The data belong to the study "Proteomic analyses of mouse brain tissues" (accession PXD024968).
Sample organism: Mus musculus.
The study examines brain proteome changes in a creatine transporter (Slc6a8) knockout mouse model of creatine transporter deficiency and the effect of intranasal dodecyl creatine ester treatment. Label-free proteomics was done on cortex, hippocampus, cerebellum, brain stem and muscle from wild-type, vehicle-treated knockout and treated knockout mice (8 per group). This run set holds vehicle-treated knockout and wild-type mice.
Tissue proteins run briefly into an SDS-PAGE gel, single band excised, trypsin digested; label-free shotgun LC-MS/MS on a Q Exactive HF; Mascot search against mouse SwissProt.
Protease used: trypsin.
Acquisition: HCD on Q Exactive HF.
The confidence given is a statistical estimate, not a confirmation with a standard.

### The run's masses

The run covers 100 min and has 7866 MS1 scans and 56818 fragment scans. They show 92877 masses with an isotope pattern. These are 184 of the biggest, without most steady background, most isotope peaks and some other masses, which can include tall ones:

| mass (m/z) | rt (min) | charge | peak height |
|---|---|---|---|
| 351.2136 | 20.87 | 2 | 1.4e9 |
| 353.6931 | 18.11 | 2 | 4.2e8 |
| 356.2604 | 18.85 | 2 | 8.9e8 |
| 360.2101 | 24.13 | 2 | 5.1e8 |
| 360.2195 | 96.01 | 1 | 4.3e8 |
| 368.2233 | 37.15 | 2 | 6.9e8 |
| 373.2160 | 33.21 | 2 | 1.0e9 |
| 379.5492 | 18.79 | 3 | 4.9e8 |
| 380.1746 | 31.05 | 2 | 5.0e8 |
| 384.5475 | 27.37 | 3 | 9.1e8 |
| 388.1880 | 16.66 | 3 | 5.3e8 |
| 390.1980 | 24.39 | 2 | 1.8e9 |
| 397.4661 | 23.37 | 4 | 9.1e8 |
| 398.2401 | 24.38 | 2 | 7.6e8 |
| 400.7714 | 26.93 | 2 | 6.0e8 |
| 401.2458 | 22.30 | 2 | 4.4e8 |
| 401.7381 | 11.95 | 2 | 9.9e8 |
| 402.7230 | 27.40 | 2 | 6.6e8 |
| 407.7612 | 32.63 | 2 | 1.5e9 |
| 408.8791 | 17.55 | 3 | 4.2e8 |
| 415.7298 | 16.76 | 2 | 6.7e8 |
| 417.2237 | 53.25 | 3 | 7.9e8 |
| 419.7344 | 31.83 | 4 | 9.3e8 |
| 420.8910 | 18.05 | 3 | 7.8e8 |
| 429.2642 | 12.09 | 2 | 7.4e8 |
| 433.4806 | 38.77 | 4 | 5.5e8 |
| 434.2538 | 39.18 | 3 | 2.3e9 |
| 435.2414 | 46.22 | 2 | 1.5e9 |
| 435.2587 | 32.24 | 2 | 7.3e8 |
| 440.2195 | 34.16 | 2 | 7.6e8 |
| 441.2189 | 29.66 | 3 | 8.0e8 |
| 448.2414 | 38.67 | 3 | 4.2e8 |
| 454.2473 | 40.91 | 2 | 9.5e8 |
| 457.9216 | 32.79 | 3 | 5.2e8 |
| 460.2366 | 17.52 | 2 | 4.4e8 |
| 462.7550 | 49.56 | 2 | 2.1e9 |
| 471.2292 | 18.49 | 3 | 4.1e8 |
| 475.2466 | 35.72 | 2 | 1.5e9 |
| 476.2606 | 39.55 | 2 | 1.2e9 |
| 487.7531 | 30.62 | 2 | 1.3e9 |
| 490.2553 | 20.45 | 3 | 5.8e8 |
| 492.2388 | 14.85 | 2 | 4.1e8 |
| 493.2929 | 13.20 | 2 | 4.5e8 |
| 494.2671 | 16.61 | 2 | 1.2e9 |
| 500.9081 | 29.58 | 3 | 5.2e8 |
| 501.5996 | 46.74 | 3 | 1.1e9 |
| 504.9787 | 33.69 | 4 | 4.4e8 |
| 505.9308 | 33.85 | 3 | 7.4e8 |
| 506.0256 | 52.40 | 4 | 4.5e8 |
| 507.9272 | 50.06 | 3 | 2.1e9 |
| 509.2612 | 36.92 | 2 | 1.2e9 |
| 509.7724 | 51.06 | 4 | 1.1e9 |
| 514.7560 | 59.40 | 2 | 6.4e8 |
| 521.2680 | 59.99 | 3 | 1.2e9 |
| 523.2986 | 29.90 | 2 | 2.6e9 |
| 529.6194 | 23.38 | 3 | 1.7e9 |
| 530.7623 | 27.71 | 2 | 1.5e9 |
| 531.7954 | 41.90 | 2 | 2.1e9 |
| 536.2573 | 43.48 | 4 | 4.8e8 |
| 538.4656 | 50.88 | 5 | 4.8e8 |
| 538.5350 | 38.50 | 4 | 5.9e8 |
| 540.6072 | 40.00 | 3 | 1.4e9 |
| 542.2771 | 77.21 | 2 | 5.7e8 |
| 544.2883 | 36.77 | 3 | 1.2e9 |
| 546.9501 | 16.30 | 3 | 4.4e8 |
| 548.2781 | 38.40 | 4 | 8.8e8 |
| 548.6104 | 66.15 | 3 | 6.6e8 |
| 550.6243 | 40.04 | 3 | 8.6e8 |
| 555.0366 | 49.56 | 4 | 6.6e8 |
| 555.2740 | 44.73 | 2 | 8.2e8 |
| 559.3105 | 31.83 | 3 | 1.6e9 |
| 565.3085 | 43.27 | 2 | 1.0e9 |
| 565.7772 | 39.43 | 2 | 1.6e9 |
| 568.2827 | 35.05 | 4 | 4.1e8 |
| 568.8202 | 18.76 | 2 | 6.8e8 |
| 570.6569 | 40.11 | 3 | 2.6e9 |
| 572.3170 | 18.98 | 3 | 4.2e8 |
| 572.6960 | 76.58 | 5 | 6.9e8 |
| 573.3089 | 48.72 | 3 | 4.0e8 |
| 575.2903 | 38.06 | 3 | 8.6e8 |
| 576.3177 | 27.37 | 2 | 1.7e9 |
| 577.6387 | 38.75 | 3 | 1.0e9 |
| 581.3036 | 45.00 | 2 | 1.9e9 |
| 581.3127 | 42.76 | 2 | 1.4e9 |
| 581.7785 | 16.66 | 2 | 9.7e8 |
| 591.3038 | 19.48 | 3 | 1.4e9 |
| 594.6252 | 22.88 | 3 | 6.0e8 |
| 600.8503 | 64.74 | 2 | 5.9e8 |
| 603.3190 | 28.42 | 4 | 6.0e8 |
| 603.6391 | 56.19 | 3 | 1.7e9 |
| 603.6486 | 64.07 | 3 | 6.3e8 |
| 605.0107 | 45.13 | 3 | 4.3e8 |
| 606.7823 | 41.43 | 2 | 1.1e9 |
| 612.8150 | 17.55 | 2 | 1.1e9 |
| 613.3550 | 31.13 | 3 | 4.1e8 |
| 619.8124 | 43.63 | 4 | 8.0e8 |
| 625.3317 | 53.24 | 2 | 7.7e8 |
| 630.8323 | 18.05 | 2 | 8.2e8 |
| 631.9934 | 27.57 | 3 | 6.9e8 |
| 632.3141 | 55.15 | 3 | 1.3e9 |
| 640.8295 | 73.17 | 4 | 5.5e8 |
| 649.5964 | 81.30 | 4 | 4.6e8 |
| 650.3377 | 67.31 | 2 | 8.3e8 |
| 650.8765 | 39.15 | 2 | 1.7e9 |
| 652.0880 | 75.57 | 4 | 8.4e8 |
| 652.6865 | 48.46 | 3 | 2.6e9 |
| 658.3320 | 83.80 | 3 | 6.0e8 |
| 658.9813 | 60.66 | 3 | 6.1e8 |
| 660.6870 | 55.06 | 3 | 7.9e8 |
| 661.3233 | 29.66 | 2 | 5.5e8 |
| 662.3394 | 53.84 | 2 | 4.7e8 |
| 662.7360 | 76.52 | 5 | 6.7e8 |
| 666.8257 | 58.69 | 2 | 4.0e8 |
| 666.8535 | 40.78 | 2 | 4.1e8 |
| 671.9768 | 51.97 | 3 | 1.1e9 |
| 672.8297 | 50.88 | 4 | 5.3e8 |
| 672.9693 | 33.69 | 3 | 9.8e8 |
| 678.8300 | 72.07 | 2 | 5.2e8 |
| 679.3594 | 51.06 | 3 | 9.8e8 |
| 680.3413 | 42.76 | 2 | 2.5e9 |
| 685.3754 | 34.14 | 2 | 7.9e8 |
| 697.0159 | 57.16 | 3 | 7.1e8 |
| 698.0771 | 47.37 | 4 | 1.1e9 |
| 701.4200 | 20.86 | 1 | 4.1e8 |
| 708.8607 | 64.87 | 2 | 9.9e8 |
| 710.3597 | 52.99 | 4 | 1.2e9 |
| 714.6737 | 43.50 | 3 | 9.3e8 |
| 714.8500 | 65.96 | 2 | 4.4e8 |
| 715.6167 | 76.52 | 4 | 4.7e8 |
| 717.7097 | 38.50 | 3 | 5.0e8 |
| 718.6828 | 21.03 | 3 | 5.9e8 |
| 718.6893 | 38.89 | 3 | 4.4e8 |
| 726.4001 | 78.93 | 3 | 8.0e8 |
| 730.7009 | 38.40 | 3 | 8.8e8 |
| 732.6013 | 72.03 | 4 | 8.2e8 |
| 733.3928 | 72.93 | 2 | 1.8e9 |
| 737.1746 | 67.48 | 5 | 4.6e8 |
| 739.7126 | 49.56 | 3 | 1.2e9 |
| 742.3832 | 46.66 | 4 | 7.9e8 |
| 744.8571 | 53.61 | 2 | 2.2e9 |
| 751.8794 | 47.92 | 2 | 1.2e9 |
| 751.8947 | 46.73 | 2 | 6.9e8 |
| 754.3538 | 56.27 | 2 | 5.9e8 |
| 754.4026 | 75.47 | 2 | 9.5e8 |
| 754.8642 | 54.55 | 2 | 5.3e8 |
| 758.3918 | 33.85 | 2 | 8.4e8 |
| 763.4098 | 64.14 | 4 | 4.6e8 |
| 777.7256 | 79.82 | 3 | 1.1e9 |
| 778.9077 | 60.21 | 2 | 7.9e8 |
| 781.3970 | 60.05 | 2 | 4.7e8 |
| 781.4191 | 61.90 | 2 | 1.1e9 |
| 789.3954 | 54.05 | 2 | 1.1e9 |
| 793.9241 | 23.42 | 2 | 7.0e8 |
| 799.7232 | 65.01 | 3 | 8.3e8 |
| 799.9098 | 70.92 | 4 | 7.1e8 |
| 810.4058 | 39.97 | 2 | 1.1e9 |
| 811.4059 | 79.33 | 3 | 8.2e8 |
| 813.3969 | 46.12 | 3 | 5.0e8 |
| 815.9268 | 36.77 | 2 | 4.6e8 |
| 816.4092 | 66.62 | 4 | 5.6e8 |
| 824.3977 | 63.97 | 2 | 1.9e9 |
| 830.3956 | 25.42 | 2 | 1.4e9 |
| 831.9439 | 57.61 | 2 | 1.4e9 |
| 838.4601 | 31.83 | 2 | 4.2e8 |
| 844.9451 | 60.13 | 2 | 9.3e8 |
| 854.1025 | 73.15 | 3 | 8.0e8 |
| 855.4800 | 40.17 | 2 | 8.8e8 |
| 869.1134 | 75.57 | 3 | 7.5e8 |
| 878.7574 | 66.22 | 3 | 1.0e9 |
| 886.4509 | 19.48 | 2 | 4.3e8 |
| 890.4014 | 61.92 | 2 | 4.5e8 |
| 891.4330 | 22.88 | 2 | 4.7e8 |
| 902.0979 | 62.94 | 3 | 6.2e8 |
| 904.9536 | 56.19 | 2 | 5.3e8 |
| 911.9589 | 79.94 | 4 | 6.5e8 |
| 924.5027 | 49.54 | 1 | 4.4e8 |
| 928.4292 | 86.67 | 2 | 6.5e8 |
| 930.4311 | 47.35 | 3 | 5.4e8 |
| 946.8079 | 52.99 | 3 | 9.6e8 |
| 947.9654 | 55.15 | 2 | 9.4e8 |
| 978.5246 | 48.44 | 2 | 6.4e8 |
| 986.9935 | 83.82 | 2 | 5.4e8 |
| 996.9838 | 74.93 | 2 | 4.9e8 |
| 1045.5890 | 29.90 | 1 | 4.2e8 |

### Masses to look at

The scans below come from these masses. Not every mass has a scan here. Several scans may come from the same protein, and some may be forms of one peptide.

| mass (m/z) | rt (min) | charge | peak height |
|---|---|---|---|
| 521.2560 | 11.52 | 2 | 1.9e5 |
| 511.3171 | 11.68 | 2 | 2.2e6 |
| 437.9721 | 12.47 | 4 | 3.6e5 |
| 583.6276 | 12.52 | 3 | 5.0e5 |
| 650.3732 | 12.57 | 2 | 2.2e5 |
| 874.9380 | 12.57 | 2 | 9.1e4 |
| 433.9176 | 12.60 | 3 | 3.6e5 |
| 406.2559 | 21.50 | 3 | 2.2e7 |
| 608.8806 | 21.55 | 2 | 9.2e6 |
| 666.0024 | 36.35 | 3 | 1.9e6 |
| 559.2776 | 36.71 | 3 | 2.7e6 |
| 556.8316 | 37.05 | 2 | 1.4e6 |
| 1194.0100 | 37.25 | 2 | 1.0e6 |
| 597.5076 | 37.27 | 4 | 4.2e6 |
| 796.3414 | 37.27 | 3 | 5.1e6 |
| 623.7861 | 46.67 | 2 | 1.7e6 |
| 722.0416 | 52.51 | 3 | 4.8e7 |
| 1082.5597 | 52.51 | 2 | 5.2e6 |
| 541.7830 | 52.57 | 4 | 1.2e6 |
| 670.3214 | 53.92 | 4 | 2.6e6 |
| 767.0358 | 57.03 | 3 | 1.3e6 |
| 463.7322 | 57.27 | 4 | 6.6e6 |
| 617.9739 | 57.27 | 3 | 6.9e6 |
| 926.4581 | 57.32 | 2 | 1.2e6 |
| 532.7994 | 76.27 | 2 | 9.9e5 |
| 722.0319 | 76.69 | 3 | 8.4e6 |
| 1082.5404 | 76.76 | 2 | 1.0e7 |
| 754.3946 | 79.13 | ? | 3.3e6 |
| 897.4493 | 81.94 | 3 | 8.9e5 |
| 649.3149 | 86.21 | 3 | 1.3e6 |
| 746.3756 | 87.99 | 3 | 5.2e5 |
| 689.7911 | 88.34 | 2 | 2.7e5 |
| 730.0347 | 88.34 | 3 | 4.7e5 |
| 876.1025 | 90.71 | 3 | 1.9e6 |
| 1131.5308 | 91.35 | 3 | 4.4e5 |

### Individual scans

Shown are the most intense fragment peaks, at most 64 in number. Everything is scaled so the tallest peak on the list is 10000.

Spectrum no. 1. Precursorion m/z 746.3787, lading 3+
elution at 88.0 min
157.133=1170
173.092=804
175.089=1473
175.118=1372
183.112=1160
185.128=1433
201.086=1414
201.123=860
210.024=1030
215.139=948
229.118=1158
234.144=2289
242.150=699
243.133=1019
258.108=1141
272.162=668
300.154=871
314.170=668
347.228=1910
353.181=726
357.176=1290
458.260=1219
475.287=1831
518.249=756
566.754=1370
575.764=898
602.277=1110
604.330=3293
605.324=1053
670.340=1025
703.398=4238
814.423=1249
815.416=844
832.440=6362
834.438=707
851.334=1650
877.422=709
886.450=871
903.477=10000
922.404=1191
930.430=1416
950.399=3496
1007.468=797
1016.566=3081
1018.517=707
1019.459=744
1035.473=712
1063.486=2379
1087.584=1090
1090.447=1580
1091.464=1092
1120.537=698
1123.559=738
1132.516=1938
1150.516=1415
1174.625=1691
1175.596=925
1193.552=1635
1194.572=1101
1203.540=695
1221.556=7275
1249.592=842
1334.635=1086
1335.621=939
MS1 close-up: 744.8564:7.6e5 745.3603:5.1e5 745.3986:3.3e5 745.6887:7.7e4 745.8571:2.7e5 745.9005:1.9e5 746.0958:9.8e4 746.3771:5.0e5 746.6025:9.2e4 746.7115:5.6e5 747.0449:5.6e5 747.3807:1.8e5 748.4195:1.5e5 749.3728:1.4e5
What each peak is:
234.144,y2 +SK
347.228,y3 +L
475.287,y4 +Q
604.330,y5 +E
703.398,y6 +V
832.440,y7 +E
903.477,y8 +A
1016.566,y9 +L
1174.625,y11 +SA
851.334,b7
950.399,b8 +V
1063.486,b9 +L
1150.516,b10 +S
575.764,b10++
1221.556,b11 +A
1334.635,b12 +L
458.260,y4-NH3
814.423,y7-H2O
815.416,y7-NH3
886.450,y8-NH3
1132.516,b10-H2O
566.754,b10-H2O++
1203.540,b11-H2O
602.277,b11-H2O++
175.089,a2
922.404,a8
1193.552,a11
157.133,internal AL-CO
173.092,internal AE-CO
183.112,internal LS-H2O
185.128,internal AL
201.086,internal AE
201.123,internal LS
229.118,internal EV
242.150,internal QL
258.108,internal EQ
272.162,internal LSA
300.154,internal AEV
314.170,internal LAE
357.176,internal VEQ
Leading candidate: AMDFDRDVLSALAEVEQLSK, probability 0.99

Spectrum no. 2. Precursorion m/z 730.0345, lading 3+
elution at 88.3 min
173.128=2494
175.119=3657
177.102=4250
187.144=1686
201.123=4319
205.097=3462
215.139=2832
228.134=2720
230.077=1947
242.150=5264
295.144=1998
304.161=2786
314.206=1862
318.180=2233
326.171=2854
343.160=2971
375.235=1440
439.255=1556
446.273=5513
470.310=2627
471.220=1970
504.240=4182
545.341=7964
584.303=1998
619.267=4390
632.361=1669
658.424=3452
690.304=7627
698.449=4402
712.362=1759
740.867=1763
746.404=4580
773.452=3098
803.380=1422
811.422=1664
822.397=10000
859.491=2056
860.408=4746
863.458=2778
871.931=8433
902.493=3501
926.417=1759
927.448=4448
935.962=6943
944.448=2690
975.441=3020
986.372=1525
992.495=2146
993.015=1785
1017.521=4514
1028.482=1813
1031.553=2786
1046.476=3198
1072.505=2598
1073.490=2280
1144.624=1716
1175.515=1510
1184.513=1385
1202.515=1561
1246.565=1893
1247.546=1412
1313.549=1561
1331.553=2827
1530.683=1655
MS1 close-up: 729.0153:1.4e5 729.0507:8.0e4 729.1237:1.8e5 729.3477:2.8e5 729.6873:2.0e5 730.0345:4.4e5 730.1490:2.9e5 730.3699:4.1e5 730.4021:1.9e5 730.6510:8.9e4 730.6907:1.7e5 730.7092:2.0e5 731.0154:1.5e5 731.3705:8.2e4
What each peak is:
175.119,y1 +R
375.235,y3 +VT
446.273,y4 +A
545.341,y5 +V
658.424,y6 +I
773.452,y7 +D
902.493,y8 +E
1017.521,y9 +D
740.867,y13++
822.397,y14++ +Y
871.931,y15++ +V
935.962,y16++ +Q
992.495,y17++ +I
205.097,b2 +GF
318.180,b3 +I
944.448,b8
1072.505,b9 +Q
1530.683,b13
927.448,y16-NH3++
177.102,a2
173.128,internal VT-CO
201.123,internal VT
228.134,internal QV
242.150,internal IQ
343.160,internal QVD
Leading candidate: GFIQVYVDQVDEDIVAVTR, carrying a sodium ion in place of a proton (+21.982 Da) at an undetermined site, probability 0.90

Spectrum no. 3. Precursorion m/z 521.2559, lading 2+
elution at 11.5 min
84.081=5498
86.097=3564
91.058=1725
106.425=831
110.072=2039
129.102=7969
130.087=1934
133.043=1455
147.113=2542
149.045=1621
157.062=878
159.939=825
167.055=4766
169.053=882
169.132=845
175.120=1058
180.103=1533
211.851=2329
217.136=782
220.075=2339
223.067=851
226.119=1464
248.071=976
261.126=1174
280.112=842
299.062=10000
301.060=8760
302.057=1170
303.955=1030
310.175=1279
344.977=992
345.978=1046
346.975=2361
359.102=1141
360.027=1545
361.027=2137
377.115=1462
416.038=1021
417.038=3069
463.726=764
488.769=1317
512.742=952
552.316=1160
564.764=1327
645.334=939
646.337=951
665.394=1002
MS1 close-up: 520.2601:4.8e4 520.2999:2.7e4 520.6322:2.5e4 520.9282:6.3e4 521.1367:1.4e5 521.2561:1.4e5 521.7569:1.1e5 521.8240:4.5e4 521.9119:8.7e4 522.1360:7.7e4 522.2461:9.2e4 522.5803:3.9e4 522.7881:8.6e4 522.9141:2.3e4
What each peak is:
147.113,y1 +K
310.175,y2 +Y
552.316,y4 +NK
665.394,y5 +I
248.071,b2 +C[Carbamidomethyl]S
377.115,b3 +E
129.102,y1-H2O
130.087,y1-NH3
359.102,b3-H2O
133.043,a1
220.075,a2
512.742,p-NH3++
84.081,K-NH3 immonium
86.097,L/I immonium
Leading candidate: C[Carbamidomethyl]SEINKYK, probability 0.99

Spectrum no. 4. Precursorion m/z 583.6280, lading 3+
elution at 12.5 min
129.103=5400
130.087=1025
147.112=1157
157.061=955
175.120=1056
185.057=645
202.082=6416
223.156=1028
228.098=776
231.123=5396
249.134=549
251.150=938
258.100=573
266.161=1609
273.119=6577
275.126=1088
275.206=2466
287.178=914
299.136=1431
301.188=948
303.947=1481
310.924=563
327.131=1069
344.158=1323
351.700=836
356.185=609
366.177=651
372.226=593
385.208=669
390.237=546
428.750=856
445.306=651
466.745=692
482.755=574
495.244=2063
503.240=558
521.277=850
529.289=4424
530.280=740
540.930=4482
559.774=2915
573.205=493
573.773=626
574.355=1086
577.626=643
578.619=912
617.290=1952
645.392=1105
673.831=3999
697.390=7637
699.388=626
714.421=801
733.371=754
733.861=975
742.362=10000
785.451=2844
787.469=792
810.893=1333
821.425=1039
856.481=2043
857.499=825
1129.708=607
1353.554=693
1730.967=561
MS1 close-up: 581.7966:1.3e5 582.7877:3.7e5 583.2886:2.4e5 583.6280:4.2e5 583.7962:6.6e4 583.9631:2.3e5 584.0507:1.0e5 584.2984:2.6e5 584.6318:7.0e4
What each peak is:
175.120,y1 +R
287.178,y4++ +ERI
351.700,y5++ +E
466.745,y7++ +TE
559.774,y9++ +GE
617.290,y10++ +D
673.831,y11++ +L
742.362,y12++ +H
495.244,y12+++
810.893,y13++ +H
540.930,y13+++
266.161,b2 +KH
249.134,b2-NH3
385.208,b3-H2O
577.626,p-H2O+++
366.177,internal HLD
503.240,internal HHLD
Leading candidate: KHHLDGETEEERIR, probability 0.99

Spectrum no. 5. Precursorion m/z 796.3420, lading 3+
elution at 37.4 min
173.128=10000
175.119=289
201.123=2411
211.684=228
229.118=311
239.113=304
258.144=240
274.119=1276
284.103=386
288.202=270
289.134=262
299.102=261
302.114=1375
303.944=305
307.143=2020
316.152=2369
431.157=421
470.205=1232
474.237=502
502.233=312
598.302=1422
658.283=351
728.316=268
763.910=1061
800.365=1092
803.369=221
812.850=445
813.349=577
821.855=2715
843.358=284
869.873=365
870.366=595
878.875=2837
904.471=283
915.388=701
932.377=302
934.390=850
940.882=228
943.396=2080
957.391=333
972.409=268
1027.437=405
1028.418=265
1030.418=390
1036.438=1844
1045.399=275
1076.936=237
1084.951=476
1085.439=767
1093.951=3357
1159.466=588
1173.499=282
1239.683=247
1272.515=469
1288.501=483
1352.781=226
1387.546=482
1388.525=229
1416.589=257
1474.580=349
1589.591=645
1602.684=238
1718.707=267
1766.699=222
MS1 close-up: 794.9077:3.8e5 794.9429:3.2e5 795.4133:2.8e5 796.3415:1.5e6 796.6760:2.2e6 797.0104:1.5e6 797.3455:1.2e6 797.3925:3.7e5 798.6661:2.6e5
What each peak is:
307.143,y2 +C[Carbamidomethyl]K
470.205,y3 +Y
598.302,y4 +K
800.365,y6 +SD
915.388,y7 +D
1030.418,y8 +D
1159.466,y9 +E
658.283,y10++ +R
821.855,y13++ +PTE
878.875,y14++ +N
943.396,y15++ +E
1036.438,y16++ +W
1093.951,y17++ +D
201.123,b2 +SL
316.152,b3 +D
502.233,b4 +W
289.134,y2-H2O
812.850,y13-H2O++
813.349,y13-NH3++
869.873,y14-H2O++
870.366,y14-NH3++
934.390,y15-H2O++
1027.437,y16-H2O++
1084.951,y17-H2O++
1085.439,y17-NH3++
173.128,a2
474.237,a4
229.118,internal LD
274.119,internal DW-CO
302.114,internal DW
431.157,internal DWE
728.316,internal PTERED
Leading candidate: SLDWENPTEREDDSDKYC[Carbamidomethyl]K, probability 0.99

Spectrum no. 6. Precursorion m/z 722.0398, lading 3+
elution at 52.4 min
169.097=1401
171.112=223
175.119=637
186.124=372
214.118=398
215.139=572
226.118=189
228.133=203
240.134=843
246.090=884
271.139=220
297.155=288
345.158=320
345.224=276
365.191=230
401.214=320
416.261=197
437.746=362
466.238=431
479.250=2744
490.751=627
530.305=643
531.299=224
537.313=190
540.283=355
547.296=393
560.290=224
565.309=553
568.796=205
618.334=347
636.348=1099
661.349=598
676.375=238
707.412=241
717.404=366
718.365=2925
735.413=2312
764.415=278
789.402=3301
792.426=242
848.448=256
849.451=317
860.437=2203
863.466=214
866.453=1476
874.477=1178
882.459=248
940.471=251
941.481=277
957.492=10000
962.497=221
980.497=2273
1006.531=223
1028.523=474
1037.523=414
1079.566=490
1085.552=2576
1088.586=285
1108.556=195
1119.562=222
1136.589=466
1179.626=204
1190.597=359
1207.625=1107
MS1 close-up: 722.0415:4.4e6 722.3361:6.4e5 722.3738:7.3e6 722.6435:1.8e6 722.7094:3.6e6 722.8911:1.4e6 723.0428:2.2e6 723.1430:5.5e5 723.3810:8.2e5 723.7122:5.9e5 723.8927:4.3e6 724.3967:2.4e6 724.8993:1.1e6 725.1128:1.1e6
What each peak is:
175.119,y1 +R
345.224,y3 +AV
416.261,y4 +A
530.305,y5 +N
661.349,y6 +M
718.365,y7 +G
789.402,y8 +A
860.437,y9 +A
957.492,y10 +P
479.250,y10++
1028.523,y11 +A
1085.552,y12 +G
228.133,b3 +GGL
365.191,b4 +H
466.238,b5 +T
565.309,b6 +V
636.348,b7 +A
735.413,b8 +V
866.453,b9 +M
980.497,b10 +N
490.751,b10++
1079.566,b11 +V
540.283,b11++
1136.589,b12 +G
568.796,b12++
1207.625,b13 +A
940.471,y10-NH3
547.296,b6-H2O
618.334,b7-H2O
717.404,b8-H2O
848.448,b9-H2O
1119.562,b12-NH3
1190.597,b13-NH3
537.313,a6
1179.626,a13
169.097,internal AP
171.112,internal GL
186.124,internal NV-CO
214.118,internal NV
226.118,internal GAP
240.134,internal APA
246.090,internal MN
271.139,internal NVG
297.155,internal GAPA
345.158,internal VMN
941.481,y10-NH3 isotope
Leading candidate: GGLHTVAVMNVGAPAAGMNAAVR, probability 0.99

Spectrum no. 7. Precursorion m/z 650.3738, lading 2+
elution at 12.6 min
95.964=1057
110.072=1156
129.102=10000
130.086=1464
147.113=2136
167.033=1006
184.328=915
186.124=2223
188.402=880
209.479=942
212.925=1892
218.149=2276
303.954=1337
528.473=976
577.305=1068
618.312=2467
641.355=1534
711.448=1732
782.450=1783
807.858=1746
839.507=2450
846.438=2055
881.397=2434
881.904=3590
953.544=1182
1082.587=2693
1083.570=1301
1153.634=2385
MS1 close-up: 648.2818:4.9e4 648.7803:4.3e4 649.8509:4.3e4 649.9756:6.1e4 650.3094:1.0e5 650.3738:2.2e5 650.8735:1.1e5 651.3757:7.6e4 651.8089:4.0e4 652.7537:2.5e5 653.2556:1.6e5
What each peak is:
147.113,y1 +K
218.149,y2 +A
711.448,b6
839.507,b7 +Q
953.544,b8 +N
1082.587,b9 +E
1153.634,b10 +A
129.102,y1-H2O
130.086,y1-NH3
641.355,p-H2O++
Leading candidate: RKAELLQNEAK, probability 0.99

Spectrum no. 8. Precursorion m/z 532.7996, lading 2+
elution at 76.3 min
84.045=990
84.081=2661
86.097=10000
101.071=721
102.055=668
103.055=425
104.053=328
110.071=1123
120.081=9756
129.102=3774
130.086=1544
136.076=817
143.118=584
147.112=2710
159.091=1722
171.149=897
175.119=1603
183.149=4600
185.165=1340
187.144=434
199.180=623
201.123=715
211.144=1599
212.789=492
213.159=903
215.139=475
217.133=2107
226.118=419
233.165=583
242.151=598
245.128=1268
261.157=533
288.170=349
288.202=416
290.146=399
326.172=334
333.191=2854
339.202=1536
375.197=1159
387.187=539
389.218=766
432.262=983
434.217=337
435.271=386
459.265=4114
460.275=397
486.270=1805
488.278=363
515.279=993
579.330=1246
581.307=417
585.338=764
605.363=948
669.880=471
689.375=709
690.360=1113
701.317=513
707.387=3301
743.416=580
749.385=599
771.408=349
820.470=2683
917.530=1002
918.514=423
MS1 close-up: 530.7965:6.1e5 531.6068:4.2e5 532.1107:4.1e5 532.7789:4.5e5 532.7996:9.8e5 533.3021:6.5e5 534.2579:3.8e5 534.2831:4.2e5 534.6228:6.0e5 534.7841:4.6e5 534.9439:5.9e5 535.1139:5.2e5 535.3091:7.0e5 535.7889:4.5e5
What each peak is:
147.112,y1 +K
333.191,y2 +W
432.262,y3 +V
579.330,y4 +F
707.387,y5 +Q
820.470,y6 +I
917.530,y7 +P
459.265,y7++
245.128,b2 +FP
486.270,b4 +IQ
129.102,y1-H2O
130.086,y1-NH3
690.360,y5-NH3
217.133,a2
183.149,internal PI-CO
211.144,internal PI
242.151,internal IQ
339.202,internal PIQ
389.218,internal IQF
585.338,internal PIQFV
84.045,Q-NH3 immonium
84.081,K-NH3 immonium
86.097,L/I immonium
101.071,Q immonium
120.081,F immonium
159.091,W immonium
Leading candidate: FPIQFVWK, probability 0.99

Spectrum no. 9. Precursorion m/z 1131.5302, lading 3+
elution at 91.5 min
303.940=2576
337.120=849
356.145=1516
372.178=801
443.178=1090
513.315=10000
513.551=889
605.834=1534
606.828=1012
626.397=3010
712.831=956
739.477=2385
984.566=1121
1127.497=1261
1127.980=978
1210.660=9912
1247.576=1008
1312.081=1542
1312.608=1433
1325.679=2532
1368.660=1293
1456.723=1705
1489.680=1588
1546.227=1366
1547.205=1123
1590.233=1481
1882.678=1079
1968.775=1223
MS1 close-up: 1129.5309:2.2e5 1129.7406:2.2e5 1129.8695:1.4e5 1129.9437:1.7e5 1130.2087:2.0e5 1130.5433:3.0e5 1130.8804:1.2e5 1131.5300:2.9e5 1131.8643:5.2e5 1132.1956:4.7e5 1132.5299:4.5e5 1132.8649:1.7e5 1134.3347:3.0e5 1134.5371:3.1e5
What each peak is:
513.315,y5
626.397,y6 +L
739.477,y7 +L
984.566,y9 +NM
1210.660,y11 +PE
605.834,y11++
1325.679,y12 +D
1456.723,y13 +M
1247.576,y21++
1312.081,y22++ +E
1368.660,y23++ +L
1546.227,y26++ +PEE
356.145,internal PEE
372.178,internal EEL
443.178,internal SPEE
Leading candidate: TLSPEELEQLDC[Carbamidomethyl]ELQEMDPENMLLPAGLR with a sodium ion in place of a proton (+21.982 Da) (unlocalised), probability 0.40

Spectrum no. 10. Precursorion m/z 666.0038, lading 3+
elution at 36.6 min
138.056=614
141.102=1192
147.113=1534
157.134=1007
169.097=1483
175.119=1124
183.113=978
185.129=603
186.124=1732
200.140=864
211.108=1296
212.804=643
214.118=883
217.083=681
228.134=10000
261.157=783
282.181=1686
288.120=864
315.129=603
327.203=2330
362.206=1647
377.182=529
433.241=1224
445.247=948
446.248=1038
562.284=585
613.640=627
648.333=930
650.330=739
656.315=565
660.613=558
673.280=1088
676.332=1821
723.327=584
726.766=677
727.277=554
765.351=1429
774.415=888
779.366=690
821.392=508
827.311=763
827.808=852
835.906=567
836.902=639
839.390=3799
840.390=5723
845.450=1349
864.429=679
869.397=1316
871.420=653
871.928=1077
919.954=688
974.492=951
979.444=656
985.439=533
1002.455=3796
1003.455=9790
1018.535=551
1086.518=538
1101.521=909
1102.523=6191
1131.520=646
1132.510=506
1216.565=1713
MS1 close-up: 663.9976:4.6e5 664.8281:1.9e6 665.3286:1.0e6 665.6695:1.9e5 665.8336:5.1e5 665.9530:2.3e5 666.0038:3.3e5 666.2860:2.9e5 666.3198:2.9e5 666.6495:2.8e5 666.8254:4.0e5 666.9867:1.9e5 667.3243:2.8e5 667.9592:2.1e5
What each peak is:
147.113,y1 +K
1086.518,y8
779.366,y12++
835.906,y13++ +L
871.420,y14++ +A
919.954,y15++ +P
613.640,y15+++
200.140,y3-NH3++
871.928,y14++ isotope
Leading candidate: GVPALIENDQHMNC[Carbamidomethyl]IRK isolated at M+1, probability 0.75

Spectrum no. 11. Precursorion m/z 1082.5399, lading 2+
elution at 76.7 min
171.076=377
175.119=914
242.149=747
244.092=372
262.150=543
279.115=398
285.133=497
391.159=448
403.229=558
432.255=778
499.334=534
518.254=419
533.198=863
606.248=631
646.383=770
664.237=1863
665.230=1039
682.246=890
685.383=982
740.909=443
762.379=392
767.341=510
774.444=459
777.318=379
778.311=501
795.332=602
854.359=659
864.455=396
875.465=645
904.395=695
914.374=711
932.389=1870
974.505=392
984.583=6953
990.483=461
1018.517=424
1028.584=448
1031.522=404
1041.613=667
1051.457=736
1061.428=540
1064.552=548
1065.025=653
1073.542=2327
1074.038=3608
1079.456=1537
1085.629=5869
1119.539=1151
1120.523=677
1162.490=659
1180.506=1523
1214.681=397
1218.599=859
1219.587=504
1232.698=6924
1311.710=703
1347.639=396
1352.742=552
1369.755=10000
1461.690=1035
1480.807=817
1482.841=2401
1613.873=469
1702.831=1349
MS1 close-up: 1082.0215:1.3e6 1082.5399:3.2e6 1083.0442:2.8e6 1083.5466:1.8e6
What each peak is:
175.119,y1 +R
262.150,y2 +S
432.255,y4 +GL
646.383,y6 +TL
774.444,y7 +Q
984.583,y9 +PL
1085.629,y10 +T
1232.698,y11 +F
1369.755,y12 +H
685.383,y12++
1482.841,y13 +I
1613.873,y14 +M
864.455,y15++ +N
974.505,y17++ +GY
682.246,b6
795.332,b7 +I
932.389,b8 +H
1079.456,b9 +F
1180.506,b10 +T
1214.681,y11-H2O
533.198,b5-H2O
664.237,b6-H2O
777.318,b7-H2O
778.311,b7-NH3
914.374,b8-H2O
1162.490,b10-H2O
767.341,a7
904.395,a8
1051.457,a9
1073.542,p-H2O++
1074.038,p-NH3++
242.149,internal LQ
285.133,internal HF
Leading candidate: ESGYNMIHFTPLQTLGLSR, probability 0.90

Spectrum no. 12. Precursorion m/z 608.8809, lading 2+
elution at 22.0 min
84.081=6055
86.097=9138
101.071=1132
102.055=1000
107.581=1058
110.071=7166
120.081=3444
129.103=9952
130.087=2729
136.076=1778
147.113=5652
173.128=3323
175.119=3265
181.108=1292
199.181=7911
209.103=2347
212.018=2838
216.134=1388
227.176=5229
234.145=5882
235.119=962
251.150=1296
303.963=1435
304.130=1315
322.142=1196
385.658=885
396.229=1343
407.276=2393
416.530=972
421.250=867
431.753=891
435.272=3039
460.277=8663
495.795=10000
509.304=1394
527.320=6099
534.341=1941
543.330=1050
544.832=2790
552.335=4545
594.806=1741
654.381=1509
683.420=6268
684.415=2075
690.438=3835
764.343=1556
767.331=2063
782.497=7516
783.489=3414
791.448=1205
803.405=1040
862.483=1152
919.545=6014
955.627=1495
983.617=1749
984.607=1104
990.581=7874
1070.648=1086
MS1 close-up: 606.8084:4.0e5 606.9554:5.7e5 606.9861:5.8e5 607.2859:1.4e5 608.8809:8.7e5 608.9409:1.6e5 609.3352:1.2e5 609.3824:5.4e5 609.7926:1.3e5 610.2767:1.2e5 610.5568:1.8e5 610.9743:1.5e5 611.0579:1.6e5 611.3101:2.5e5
What each peak is:
147.113,y1 +K
234.145,y2 +S
527.320,y5 +PPV
683.420,y6 +R
782.497,y7 +V
919.545,y8 +H
460.277,y8++
990.581,y9 +A
495.795,y9++
552.335,y10++ +L
227.176,b2 +LL
435.272,b4 +AH
534.341,b5 +V
690.438,b6 +R
983.617,b9 +PPV
1070.648,b10 +S
129.103,y1-H2O
130.087,y1-NH3
216.134,y2-H2O
509.304,y5-H2O
543.330,y10-H2O++
199.181,a2
407.276,a4
955.627,a9
181.108,internal AH-CO
209.103,internal AH
84.081,K-NH3 immonium
86.097,L/I immonium
110.071,H immonium
Leading candidate: LLAHVRPPVSK, probability 0.99

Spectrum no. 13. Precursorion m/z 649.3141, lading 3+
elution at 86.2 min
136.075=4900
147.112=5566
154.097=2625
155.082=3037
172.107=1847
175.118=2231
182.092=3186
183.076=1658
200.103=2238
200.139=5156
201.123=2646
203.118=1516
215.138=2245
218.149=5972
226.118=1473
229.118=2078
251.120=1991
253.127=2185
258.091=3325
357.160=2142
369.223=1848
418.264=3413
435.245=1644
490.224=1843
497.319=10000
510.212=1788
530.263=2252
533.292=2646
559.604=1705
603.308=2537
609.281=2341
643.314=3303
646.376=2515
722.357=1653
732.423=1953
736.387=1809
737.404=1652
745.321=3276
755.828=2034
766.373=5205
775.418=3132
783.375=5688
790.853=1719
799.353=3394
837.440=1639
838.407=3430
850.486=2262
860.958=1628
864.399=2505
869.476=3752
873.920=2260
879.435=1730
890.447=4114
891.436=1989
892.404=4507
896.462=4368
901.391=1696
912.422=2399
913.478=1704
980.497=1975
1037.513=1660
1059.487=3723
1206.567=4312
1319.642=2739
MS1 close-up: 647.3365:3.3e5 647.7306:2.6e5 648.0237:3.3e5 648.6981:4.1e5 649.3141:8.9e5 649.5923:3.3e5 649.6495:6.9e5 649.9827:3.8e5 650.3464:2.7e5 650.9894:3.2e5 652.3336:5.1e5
What each peak is:
147.112,y1 +K
218.149,y2 +A
418.264,y4 +SI
533.292,y5 +D
646.376,y6 +L
775.418,y7 +E
912.422,y8 +D[Cation:Na]
1059.487,y9 +F
1206.567,y10 +F
1319.642,y11 +L
838.407,y14++ +PC[Carbamidomethyl]V
873.920,y15++ +A
200.103,b2 +QA
200.139,y2-H2O
201.123,y2-NH3
182.092,b2-H2O
183.076,b2-NH3
253.127,b3-H2O
510.212,b5-H2O
609.281,b6-H2O
722.357,b7-H2O
172.107,a2
643.314,p-H2O+++
357.160,internal PC[Carbamidomethyl]V
Leading candidate: QAAPC[Carbamidomethyl]VLFFDELDSIAK + a sodium ion in place of a proton (+21.982 Da) (site open), probability 0.90

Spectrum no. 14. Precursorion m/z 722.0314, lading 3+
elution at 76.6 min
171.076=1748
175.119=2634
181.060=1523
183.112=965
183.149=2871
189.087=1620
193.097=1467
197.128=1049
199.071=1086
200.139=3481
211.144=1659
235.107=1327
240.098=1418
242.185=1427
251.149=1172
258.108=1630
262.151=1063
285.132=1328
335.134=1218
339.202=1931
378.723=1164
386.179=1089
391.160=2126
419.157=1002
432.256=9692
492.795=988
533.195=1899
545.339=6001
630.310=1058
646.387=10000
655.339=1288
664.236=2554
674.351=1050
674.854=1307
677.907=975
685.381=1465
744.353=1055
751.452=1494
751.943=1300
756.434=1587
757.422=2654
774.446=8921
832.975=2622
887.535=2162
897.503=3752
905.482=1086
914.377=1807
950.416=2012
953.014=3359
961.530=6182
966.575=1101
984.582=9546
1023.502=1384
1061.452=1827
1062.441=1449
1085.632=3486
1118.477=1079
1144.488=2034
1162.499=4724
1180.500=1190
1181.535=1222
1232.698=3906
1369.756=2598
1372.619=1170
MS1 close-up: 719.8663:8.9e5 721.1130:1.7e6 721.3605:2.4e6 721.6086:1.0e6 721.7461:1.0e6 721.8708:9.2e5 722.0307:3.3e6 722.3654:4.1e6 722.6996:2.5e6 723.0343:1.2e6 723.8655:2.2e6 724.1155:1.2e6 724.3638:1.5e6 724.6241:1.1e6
The same neutral mass as scan 11, at another charge and at about the same time. Recurring here: scan 11's y4, y6, y7, y9, y10, y11, y12 and y12++.
What each peak is:
175.119,y1 +R
262.151,y2 +S
432.256,y4 +GL
545.339,y5 +L
646.387,y6 +T
774.446,y7 +Q
887.535,y8 +L
984.582,y9 +P
492.795,y9++
1085.632,y10 +T
1232.698,y11 +F
1369.756,y12 +H
685.381,y12++
1180.500,b10
756.434,y7-H2O
757.422,y7-NH3
378.723,y7-H2O++
966.575,y9-H2O
199.071,b2-H2O
419.157,b4-H2O
533.195,b5-H2O
664.236,b6-H2O
914.377,b8-H2O
1061.452,b9-H2O
1062.441,b9-NH3
1162.499,b10-H2O
189.087,a2
183.149,internal PL-CO
211.144,internal PL
251.149,internal IH
285.132,internal HF
335.134,internal GYN
339.202,internal PLQ
386.179,internal HFT
Leading candidate: ESGYNMIHFTPLQTLGLSR, probability 0.99

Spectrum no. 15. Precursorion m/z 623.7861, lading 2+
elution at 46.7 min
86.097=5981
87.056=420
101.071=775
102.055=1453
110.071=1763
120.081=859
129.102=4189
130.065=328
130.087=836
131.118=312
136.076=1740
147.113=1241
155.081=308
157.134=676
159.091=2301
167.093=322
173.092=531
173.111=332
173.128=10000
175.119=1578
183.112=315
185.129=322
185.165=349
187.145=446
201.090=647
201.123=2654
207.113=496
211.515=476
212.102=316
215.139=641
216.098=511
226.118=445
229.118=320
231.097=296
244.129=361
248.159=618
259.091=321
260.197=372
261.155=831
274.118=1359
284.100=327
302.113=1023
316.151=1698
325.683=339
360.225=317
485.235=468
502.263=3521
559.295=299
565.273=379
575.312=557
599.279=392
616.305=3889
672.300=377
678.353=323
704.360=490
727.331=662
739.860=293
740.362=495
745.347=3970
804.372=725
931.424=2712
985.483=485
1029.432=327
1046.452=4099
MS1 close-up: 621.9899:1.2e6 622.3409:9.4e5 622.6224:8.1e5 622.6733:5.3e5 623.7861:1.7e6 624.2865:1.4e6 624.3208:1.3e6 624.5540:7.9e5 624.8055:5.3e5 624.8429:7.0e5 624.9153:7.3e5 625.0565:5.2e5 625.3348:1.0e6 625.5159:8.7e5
What each peak is:
175.119,y1 +R
502.263,y4 +PTE
616.305,y5 +N
745.347,y6 +E
931.424,y7 +W
1046.452,y8 +D
201.123,b2 +SL
316.151,b3 +D
485.235,y4-NH3
599.279,y5-NH3
727.331,y6-H2O
1029.432,y8-NH3
183.112,b2-H2O
173.128,a2
212.102,internal NP
229.118,internal LD
231.097,internal TE
274.118,internal DW-CO
302.113,internal DW
86.097,L/I immonium
87.056,N immonium
102.055,E immonium
159.091,W immonium
Leading candidate: SLDWENPTER, probability 0.99

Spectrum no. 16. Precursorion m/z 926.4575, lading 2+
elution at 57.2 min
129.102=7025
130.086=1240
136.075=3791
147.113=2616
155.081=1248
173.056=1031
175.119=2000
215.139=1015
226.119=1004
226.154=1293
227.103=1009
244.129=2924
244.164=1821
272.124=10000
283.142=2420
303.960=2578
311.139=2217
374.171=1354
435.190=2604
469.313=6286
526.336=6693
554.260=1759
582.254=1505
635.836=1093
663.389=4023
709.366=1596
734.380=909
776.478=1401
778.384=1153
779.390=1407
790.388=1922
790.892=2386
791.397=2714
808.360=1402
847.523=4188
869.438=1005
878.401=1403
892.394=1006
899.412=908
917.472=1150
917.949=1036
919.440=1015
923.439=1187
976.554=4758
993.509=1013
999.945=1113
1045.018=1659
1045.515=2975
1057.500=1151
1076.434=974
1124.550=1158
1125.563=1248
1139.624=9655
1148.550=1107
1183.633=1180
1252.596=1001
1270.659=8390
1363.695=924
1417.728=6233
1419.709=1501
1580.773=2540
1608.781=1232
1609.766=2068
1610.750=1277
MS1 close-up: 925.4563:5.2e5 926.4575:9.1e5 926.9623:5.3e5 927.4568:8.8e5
What each peak is:
147.113,y1 +K
469.313,y4 +PPK
526.336,y5 +G
663.389,y6 +H
776.478,y7 +L
847.523,y8 +A
976.554,y9 +E
1139.624,y10 +Y
1270.659,y11 +M
635.836,y11++
1417.728,y12 +F
709.366,y12++
1580.773,y13 +Y
790.892,y13++
173.056,b2 +DG
272.124,b3 +V
435.190,b4 +Y
582.254,b5 +F
1076.434,b9
129.102,y1-H2O
130.086,y1-NH3
244.129,a3
554.260,a5
917.949,p-NH3++
155.081,internal GP
226.154,internal PK
283.142,internal YF-CO
311.139,internal YF
136.075,Y immonium
791.397,y13++ isotope
Leading candidate: DGVYFMYEALHGPPKK, probability 0.98

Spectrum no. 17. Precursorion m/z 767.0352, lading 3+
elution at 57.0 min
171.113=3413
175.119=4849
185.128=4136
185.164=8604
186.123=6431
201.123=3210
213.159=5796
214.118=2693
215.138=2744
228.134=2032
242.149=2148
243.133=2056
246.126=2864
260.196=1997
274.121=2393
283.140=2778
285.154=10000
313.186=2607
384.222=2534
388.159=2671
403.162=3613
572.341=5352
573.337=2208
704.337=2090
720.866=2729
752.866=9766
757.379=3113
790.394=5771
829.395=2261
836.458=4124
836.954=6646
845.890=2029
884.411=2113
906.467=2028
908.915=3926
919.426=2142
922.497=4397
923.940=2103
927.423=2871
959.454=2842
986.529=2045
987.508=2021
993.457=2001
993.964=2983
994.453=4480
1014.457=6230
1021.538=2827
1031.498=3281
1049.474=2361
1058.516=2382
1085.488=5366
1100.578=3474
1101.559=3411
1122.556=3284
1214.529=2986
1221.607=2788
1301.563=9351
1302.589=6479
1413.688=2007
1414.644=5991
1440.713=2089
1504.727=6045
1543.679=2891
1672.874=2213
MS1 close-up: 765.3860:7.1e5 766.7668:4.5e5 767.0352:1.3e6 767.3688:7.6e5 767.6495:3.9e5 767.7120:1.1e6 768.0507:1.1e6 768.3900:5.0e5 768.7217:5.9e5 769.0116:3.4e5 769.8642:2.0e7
What each peak is:
927.423,y7
1014.457,y8 +S
1085.488,y9 +A
1214.529,y10 +E
1301.563,y11 +S
1414.644,y12 +L
1543.679,y13 +E
908.915,y15++ +C[Carbamidomethyl]L
993.964,y17++ +GI
185.128,b2 +LA
313.186,b3 +Q
1049.474,y18-NH3++
403.162,internal C[Carbamidomethyl]LE
Leading candidate: LAQGIC[Carbamidomethyl]LELSEASSC[Carbamidomethyl]EEFKK, probability 0.99

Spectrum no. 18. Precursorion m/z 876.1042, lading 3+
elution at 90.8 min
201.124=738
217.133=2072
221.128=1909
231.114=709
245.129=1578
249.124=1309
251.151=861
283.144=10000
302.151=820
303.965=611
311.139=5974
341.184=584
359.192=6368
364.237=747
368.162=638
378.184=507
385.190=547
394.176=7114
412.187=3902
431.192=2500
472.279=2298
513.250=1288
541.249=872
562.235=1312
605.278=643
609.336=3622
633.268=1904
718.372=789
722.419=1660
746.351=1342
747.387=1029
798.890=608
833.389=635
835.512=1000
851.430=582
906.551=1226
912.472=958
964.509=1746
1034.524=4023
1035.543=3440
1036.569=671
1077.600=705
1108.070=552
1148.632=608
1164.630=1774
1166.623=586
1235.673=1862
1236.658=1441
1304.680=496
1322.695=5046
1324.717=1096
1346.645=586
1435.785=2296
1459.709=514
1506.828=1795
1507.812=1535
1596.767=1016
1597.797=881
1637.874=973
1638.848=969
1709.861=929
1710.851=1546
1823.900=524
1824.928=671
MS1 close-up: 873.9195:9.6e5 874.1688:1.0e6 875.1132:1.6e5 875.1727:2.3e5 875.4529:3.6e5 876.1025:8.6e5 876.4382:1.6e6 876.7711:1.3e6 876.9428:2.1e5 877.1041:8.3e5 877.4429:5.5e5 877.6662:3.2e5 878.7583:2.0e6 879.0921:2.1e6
What each peak is:
359.192,y3 +PDK
472.279,y4 +L
609.336,y5 +H
722.419,y6 +I
835.512,y7 +L
906.551,y8 +A
1164.630,y10 +EE
1235.673,y11 +A
1322.695,y12 +S
1435.785,y13 +L
1506.828,y14 +A
1637.874,y15 +M
1823.900,y17 +GE
912.472,y17++
1034.524,y19++ +PF
1108.070,y20++ +F
311.139,b2 +YF
412.187,b3 +T
341.184,y3-H2O
1304.680,y12-H2O
394.176,b3-H2O
541.249,b4-H2O
283.144,a2
201.124,internal LS
217.133,internal FP-CO
221.128,internal FT-CO
231.114,internal FT-H2O
245.129,internal FP
249.124,internal FT
251.151,internal IH
302.151,internal PFG
364.237,internal LIH
431.192,internal PFGE
562.235,internal PFGEM
633.268,internal PFGEMA
Leading candidate: YFTFPFGEMALSAEEALIHLPDK, probability 0.99

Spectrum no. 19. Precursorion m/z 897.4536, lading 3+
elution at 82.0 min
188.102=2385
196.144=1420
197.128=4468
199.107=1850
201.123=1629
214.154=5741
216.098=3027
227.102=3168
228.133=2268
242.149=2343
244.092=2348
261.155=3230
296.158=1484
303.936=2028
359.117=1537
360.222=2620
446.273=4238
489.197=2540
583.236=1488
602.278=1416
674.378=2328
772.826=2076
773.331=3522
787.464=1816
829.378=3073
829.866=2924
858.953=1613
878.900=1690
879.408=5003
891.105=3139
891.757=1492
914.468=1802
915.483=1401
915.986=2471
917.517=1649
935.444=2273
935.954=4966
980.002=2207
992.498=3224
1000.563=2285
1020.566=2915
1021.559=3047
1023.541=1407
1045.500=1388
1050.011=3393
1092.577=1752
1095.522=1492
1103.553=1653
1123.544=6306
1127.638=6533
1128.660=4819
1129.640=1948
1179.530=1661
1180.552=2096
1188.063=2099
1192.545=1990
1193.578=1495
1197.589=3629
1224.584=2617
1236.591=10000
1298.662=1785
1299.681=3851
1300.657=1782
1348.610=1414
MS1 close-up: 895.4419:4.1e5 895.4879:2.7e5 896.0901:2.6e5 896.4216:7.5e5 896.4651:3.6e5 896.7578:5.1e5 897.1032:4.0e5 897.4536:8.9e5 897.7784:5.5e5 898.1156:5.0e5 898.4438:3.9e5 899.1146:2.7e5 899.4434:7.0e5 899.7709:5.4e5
What each peak is:
261.155,y2 +NK
360.222,y3 +V
674.378,y6 +NTV
787.464,y7 +L
1000.563,y9 +NV
1128.660,y10 +K
858.953,y15++
915.483,y16++ +I
980.002,y17++ +E
1224.584,y22++
242.149,b2 +QI
1180.552,y21-NH3++
296.158,b3-NH3
583.236,b6-NH3
214.154,a2
891.105,p-H2O+++
244.092,internal AGD
359.117,internal AGDD
489.197,internal DMEI
915.986,y16++ isotope
Leading candidate: QIAGDDMEIC[Carbamidomethyl]ADELKNVLNTVVNK isolated at M+1, probability 0.90

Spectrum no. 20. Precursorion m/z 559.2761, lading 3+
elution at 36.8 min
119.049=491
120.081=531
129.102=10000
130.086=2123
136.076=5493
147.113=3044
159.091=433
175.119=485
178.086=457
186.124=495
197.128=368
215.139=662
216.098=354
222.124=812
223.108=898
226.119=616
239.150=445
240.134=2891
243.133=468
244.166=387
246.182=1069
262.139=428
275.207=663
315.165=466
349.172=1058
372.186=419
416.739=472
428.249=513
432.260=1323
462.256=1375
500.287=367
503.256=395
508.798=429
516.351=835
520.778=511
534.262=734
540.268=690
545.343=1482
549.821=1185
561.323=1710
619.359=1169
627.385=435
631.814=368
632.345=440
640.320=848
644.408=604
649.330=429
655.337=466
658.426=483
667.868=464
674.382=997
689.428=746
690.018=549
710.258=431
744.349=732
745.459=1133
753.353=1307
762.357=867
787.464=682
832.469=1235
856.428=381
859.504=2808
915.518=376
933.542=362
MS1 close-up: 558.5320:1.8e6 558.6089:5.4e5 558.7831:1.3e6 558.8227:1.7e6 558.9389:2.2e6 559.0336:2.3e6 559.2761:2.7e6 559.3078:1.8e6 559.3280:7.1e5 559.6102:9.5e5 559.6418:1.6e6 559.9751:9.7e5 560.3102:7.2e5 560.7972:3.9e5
What each peak is:
147.113,y1 +K
632.345,y5
129.102,y1-H2O
130.086,y1-NH3
223.108,y3-NH3++
159.091,W immonium
Leading candidate: QQDNEKTQALGWEK isolated at M+1, probability 0.45

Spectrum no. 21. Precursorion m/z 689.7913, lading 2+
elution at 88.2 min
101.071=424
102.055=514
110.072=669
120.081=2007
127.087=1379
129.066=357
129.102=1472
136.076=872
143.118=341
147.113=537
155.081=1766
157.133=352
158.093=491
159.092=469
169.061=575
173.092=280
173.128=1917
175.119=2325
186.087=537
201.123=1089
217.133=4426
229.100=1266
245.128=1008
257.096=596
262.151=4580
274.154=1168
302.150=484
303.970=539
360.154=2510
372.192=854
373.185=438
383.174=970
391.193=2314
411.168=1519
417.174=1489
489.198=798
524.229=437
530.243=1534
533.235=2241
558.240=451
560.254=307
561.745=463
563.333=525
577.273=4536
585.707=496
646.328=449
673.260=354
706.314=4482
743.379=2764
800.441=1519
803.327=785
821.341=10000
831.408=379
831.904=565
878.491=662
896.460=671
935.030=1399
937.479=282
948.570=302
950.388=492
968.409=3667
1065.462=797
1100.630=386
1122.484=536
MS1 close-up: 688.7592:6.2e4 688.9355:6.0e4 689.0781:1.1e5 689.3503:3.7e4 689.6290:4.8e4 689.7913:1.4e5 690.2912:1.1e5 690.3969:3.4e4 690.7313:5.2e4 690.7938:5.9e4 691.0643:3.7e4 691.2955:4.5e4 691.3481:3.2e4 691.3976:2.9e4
What each peak is:
175.119,y1 +R
262.151,y2 +S
391.193,y3 +E
577.273,y4 +W
706.314,y5 +E
821.341,y6 +D
968.409,y7 +F
1065.462,y8 +P
533.235,y8++
1122.484,y9 +G
561.745,y9++
257.096,b2 +C[Pyro-carbamidomethyl]L
411.168,b4 +GP
558.240,b5 +F
673.260,b6 +D
158.093,y1-NH3
373.185,y3-H2O
803.327,y6-H2O
524.229,y8-H2O++
229.100,a2
383.174,a4
530.243,a5
127.087,internal GP-CO
155.081,internal GP
217.133,internal PF-CO
245.128,internal PF
302.150,internal GPF
360.154,internal PFD
417.174,internal GPFD
489.198,internal PFDE
102.055,E immonium
120.081,F immonium
159.092,W immonium
Leading candidate: C[Pyro-carbamidomethyl]LGPFDEWESR, probability 0.75

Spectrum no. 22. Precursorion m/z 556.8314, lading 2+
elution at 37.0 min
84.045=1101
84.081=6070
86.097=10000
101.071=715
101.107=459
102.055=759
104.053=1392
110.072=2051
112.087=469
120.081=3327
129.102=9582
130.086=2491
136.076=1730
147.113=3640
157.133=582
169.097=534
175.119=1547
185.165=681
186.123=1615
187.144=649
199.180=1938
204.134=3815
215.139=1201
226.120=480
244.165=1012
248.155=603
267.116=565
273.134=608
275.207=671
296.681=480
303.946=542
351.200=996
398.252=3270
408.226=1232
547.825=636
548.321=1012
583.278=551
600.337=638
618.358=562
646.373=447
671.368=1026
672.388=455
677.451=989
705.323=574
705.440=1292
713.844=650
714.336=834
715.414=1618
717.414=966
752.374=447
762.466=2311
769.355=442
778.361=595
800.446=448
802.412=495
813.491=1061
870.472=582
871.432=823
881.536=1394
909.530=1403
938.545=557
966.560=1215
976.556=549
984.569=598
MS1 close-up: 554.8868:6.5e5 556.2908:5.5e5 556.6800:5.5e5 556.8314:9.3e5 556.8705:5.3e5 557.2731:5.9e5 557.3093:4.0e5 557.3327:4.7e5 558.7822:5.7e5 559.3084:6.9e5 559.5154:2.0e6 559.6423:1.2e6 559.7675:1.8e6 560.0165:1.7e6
What each peak is:
147.113,y1 +K
204.134,y2 +G
351.200,y3 +F
408.226,y4 +G
618.358,y6 +PL
715.414,y7 +P
398.252,b3 +RIQ
296.681,b5++ +PP
705.440,b6 +L
762.466,b7 +G
909.530,b8 +F
966.560,b9 +G
129.102,y1-H2O
130.086,y1-NH3
186.123,y2-H2O
881.536,a8
547.825,p-H2O++
548.321,p-NH3++
226.120,internal QP
84.045,Q-NH3 immonium
84.081,K-NH3 immonium
86.097,L/I immonium
101.071,Q immonium
101.107,K immonium
112.087,R-NH3 immonium
120.081,F immonium
Leading candidate: RIQPPLGFGK, probability 0.99
Likely co-fragmented peptide: KAITDAAM[Oxidation]MAEELKK/3 at m/z 555.96, with y2 275.207, b6 600.337, y5 646.373, b7 671.368, y6 717.414

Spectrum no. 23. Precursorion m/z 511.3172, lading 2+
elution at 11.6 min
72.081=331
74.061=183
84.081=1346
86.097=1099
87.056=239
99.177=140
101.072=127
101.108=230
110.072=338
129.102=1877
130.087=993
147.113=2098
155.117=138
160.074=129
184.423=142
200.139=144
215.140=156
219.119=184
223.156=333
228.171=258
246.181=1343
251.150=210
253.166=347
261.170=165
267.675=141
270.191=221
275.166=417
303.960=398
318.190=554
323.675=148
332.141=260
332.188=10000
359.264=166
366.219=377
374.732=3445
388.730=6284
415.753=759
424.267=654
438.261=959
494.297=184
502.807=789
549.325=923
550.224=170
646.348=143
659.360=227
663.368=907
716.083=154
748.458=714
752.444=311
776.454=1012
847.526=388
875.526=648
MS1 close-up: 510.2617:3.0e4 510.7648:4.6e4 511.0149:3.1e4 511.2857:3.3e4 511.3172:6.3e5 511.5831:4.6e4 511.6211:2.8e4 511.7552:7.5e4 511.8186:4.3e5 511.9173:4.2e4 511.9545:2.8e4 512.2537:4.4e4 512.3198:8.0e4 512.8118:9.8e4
What each peak is:
147.113,y1 +K
246.181,y2 +V
359.264,y3 +L
752.444,y7
270.191,b2 +LR
549.325,b5 +AAH
275.166,b5++
663.368,b6 +N
332.188,b6++
776.454,b7 +L
388.730,b7++
875.526,b8 +V
438.261,b8++
129.102,y1-H2O
130.087,y1-NH3
228.171,y2-H2O
253.166,b2-NH3
646.348,b6-NH3
323.675,b6-NH3++
748.458,a7
847.526,a8
502.807,p-NH3++
72.081,V immonium
84.081,K-NH3 immonium
86.097,L/I immonium
87.056,N immonium
101.108,K immonium
110.072,H immonium
Leading candidate: LRAAHNLVK, probability 0.99

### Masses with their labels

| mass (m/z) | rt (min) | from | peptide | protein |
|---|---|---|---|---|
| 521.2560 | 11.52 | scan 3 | C[Carbamidomethyl]SEINKYK | Carnmt1 |
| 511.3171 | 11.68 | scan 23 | LRAAHNLVK | Pfkm |
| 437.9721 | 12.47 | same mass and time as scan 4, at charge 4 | KHHLDGETEEERIR | Gstm1 |
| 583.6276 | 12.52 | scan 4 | KHHLDGETEEERIR | Gstm1 |
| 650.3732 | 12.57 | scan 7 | RKAELLQNEAK | Lamb1 |
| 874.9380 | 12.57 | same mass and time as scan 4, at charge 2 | KHHLDGETEEERIR | Gstm1 |
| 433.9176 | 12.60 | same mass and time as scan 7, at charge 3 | RKAELLQNEAK | Lamb1 |
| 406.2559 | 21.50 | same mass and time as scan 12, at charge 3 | LLAHVRPPVSK | Pfkm |
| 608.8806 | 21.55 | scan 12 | LLAHVRPPVSK | Pfkm |
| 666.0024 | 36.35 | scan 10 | GVPALIENDQHMNC[Carbamidomethyl]IRK isolated at M+1 (uncertain) | Agl, if the peptide is right |
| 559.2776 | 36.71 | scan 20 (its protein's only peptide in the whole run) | QQDNEKTQALGWEK isolated at M+1 (only a guess) | RIKEN cDNA 4930407I10 gene (D3Z5T8), if the peptide is right (rests on one peptide) |
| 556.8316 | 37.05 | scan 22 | RIQPPLGFGK | Cacna1s (or a close relative) |
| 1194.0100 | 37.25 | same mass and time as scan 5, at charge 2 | SLDWENPTEREDDSDKYC[Carbamidomethyl]K | Agl |
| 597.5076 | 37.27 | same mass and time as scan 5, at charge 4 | SLDWENPTEREDDSDKYC[Carbamidomethyl]K | Agl |
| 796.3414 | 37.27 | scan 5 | SLDWENPTEREDDSDKYC[Carbamidomethyl]K | Agl |
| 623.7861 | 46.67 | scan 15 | SLDWENPTER | Agl |
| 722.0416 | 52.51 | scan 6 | GGLHTVAVMNVGAPAAGMNAAVR | Pfkm |
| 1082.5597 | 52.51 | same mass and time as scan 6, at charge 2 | GGLHTVAVMNVGAPAAGMNAAVR | Pfkm |
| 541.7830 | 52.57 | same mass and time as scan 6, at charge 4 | GGLHTVAVMNVGAPAAGMNAAVR | Pfkm |
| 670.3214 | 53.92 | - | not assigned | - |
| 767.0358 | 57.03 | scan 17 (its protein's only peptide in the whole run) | LAQGIC[Carbamidomethyl]LELSEASSC[Carbamidomethyl]EEFKK | Cd34 (rests on one peptide) |
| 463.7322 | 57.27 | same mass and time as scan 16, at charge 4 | DGVYFMYEALHGPPKK | Adss1 |
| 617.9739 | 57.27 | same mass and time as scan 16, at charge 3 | DGVYFMYEALHGPPKK | Adss1 |
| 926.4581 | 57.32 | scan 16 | DGVYFMYEALHGPPKK | Adss1 |
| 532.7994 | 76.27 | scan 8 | FPIQFVWK | Capn3 |
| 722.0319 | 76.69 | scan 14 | ESGYNMIHFTPLQTLGLSR | Agl |
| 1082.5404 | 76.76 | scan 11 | ESGYNMIHFTPLQTLGLSR | Agl |
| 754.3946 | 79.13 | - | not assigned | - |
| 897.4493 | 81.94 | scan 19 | QIAGDDMEIC[Carbamidomethyl]ADELKNVLNTVVNK isolated at M+1 | Capn3 |
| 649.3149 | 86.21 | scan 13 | QAAPC[Carbamidomethyl]VLFFDELDSIAK + a sodium ion in place of a proton (+21.982 Da) (site open) | Vcp |
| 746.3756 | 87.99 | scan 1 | AMDFDRDVLSALAEVEQLSK | Lamb1 |
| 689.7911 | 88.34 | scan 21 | C[Pyro-carbamidomethyl]LGPFDEWESR (uncertain) | Agl, if the peptide is right |
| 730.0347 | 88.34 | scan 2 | GFIQVYVDQVDEDIVAVTR, carrying a sodium ion in place of a proton (+21.982 Da) at an undetermined site | Agl |
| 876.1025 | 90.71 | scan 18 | YFTFPFGEMALSAEEALIHLPDK | Agl |
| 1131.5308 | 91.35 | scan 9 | TLSPEELEQLDC[Carbamidomethyl]ELQEMDPENMLLPAGLR + a sodium ion in place of a proton (+21.982 Da) (site open) (only a guess) | Tmod4, if the peptide is right |

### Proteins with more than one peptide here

- Scans 1 and 7: 2 peptides of Laminin subunit beta-1 (Lamb1, P02469). These scans cover residues 1444-1463 and 1717-1727 of its 1786 residues.
- Scans 2, 5, 11, 14, 15 and 18: 5 peptides of Glycogen debranching enzyme (Agl, F8VPN4). These scans cover residues 64-82, 152-170, 429-451 and 716-734 of its 1532 residues. Scans 10 and 21 may belong here too.
- Scans 6, 12 and 23: 3 peptides of ATP-dependent 6-phosphofructokinase, muscle type (Pfkm, P47857). These scans cover residues 99-107 and 387-420 of its 780 residues.
- Scans 8 and 19: 2 peptides of Calpain-3 (Capn3, Q64691). These scans cover residues 93-100 and 660-683 of its 821 residues.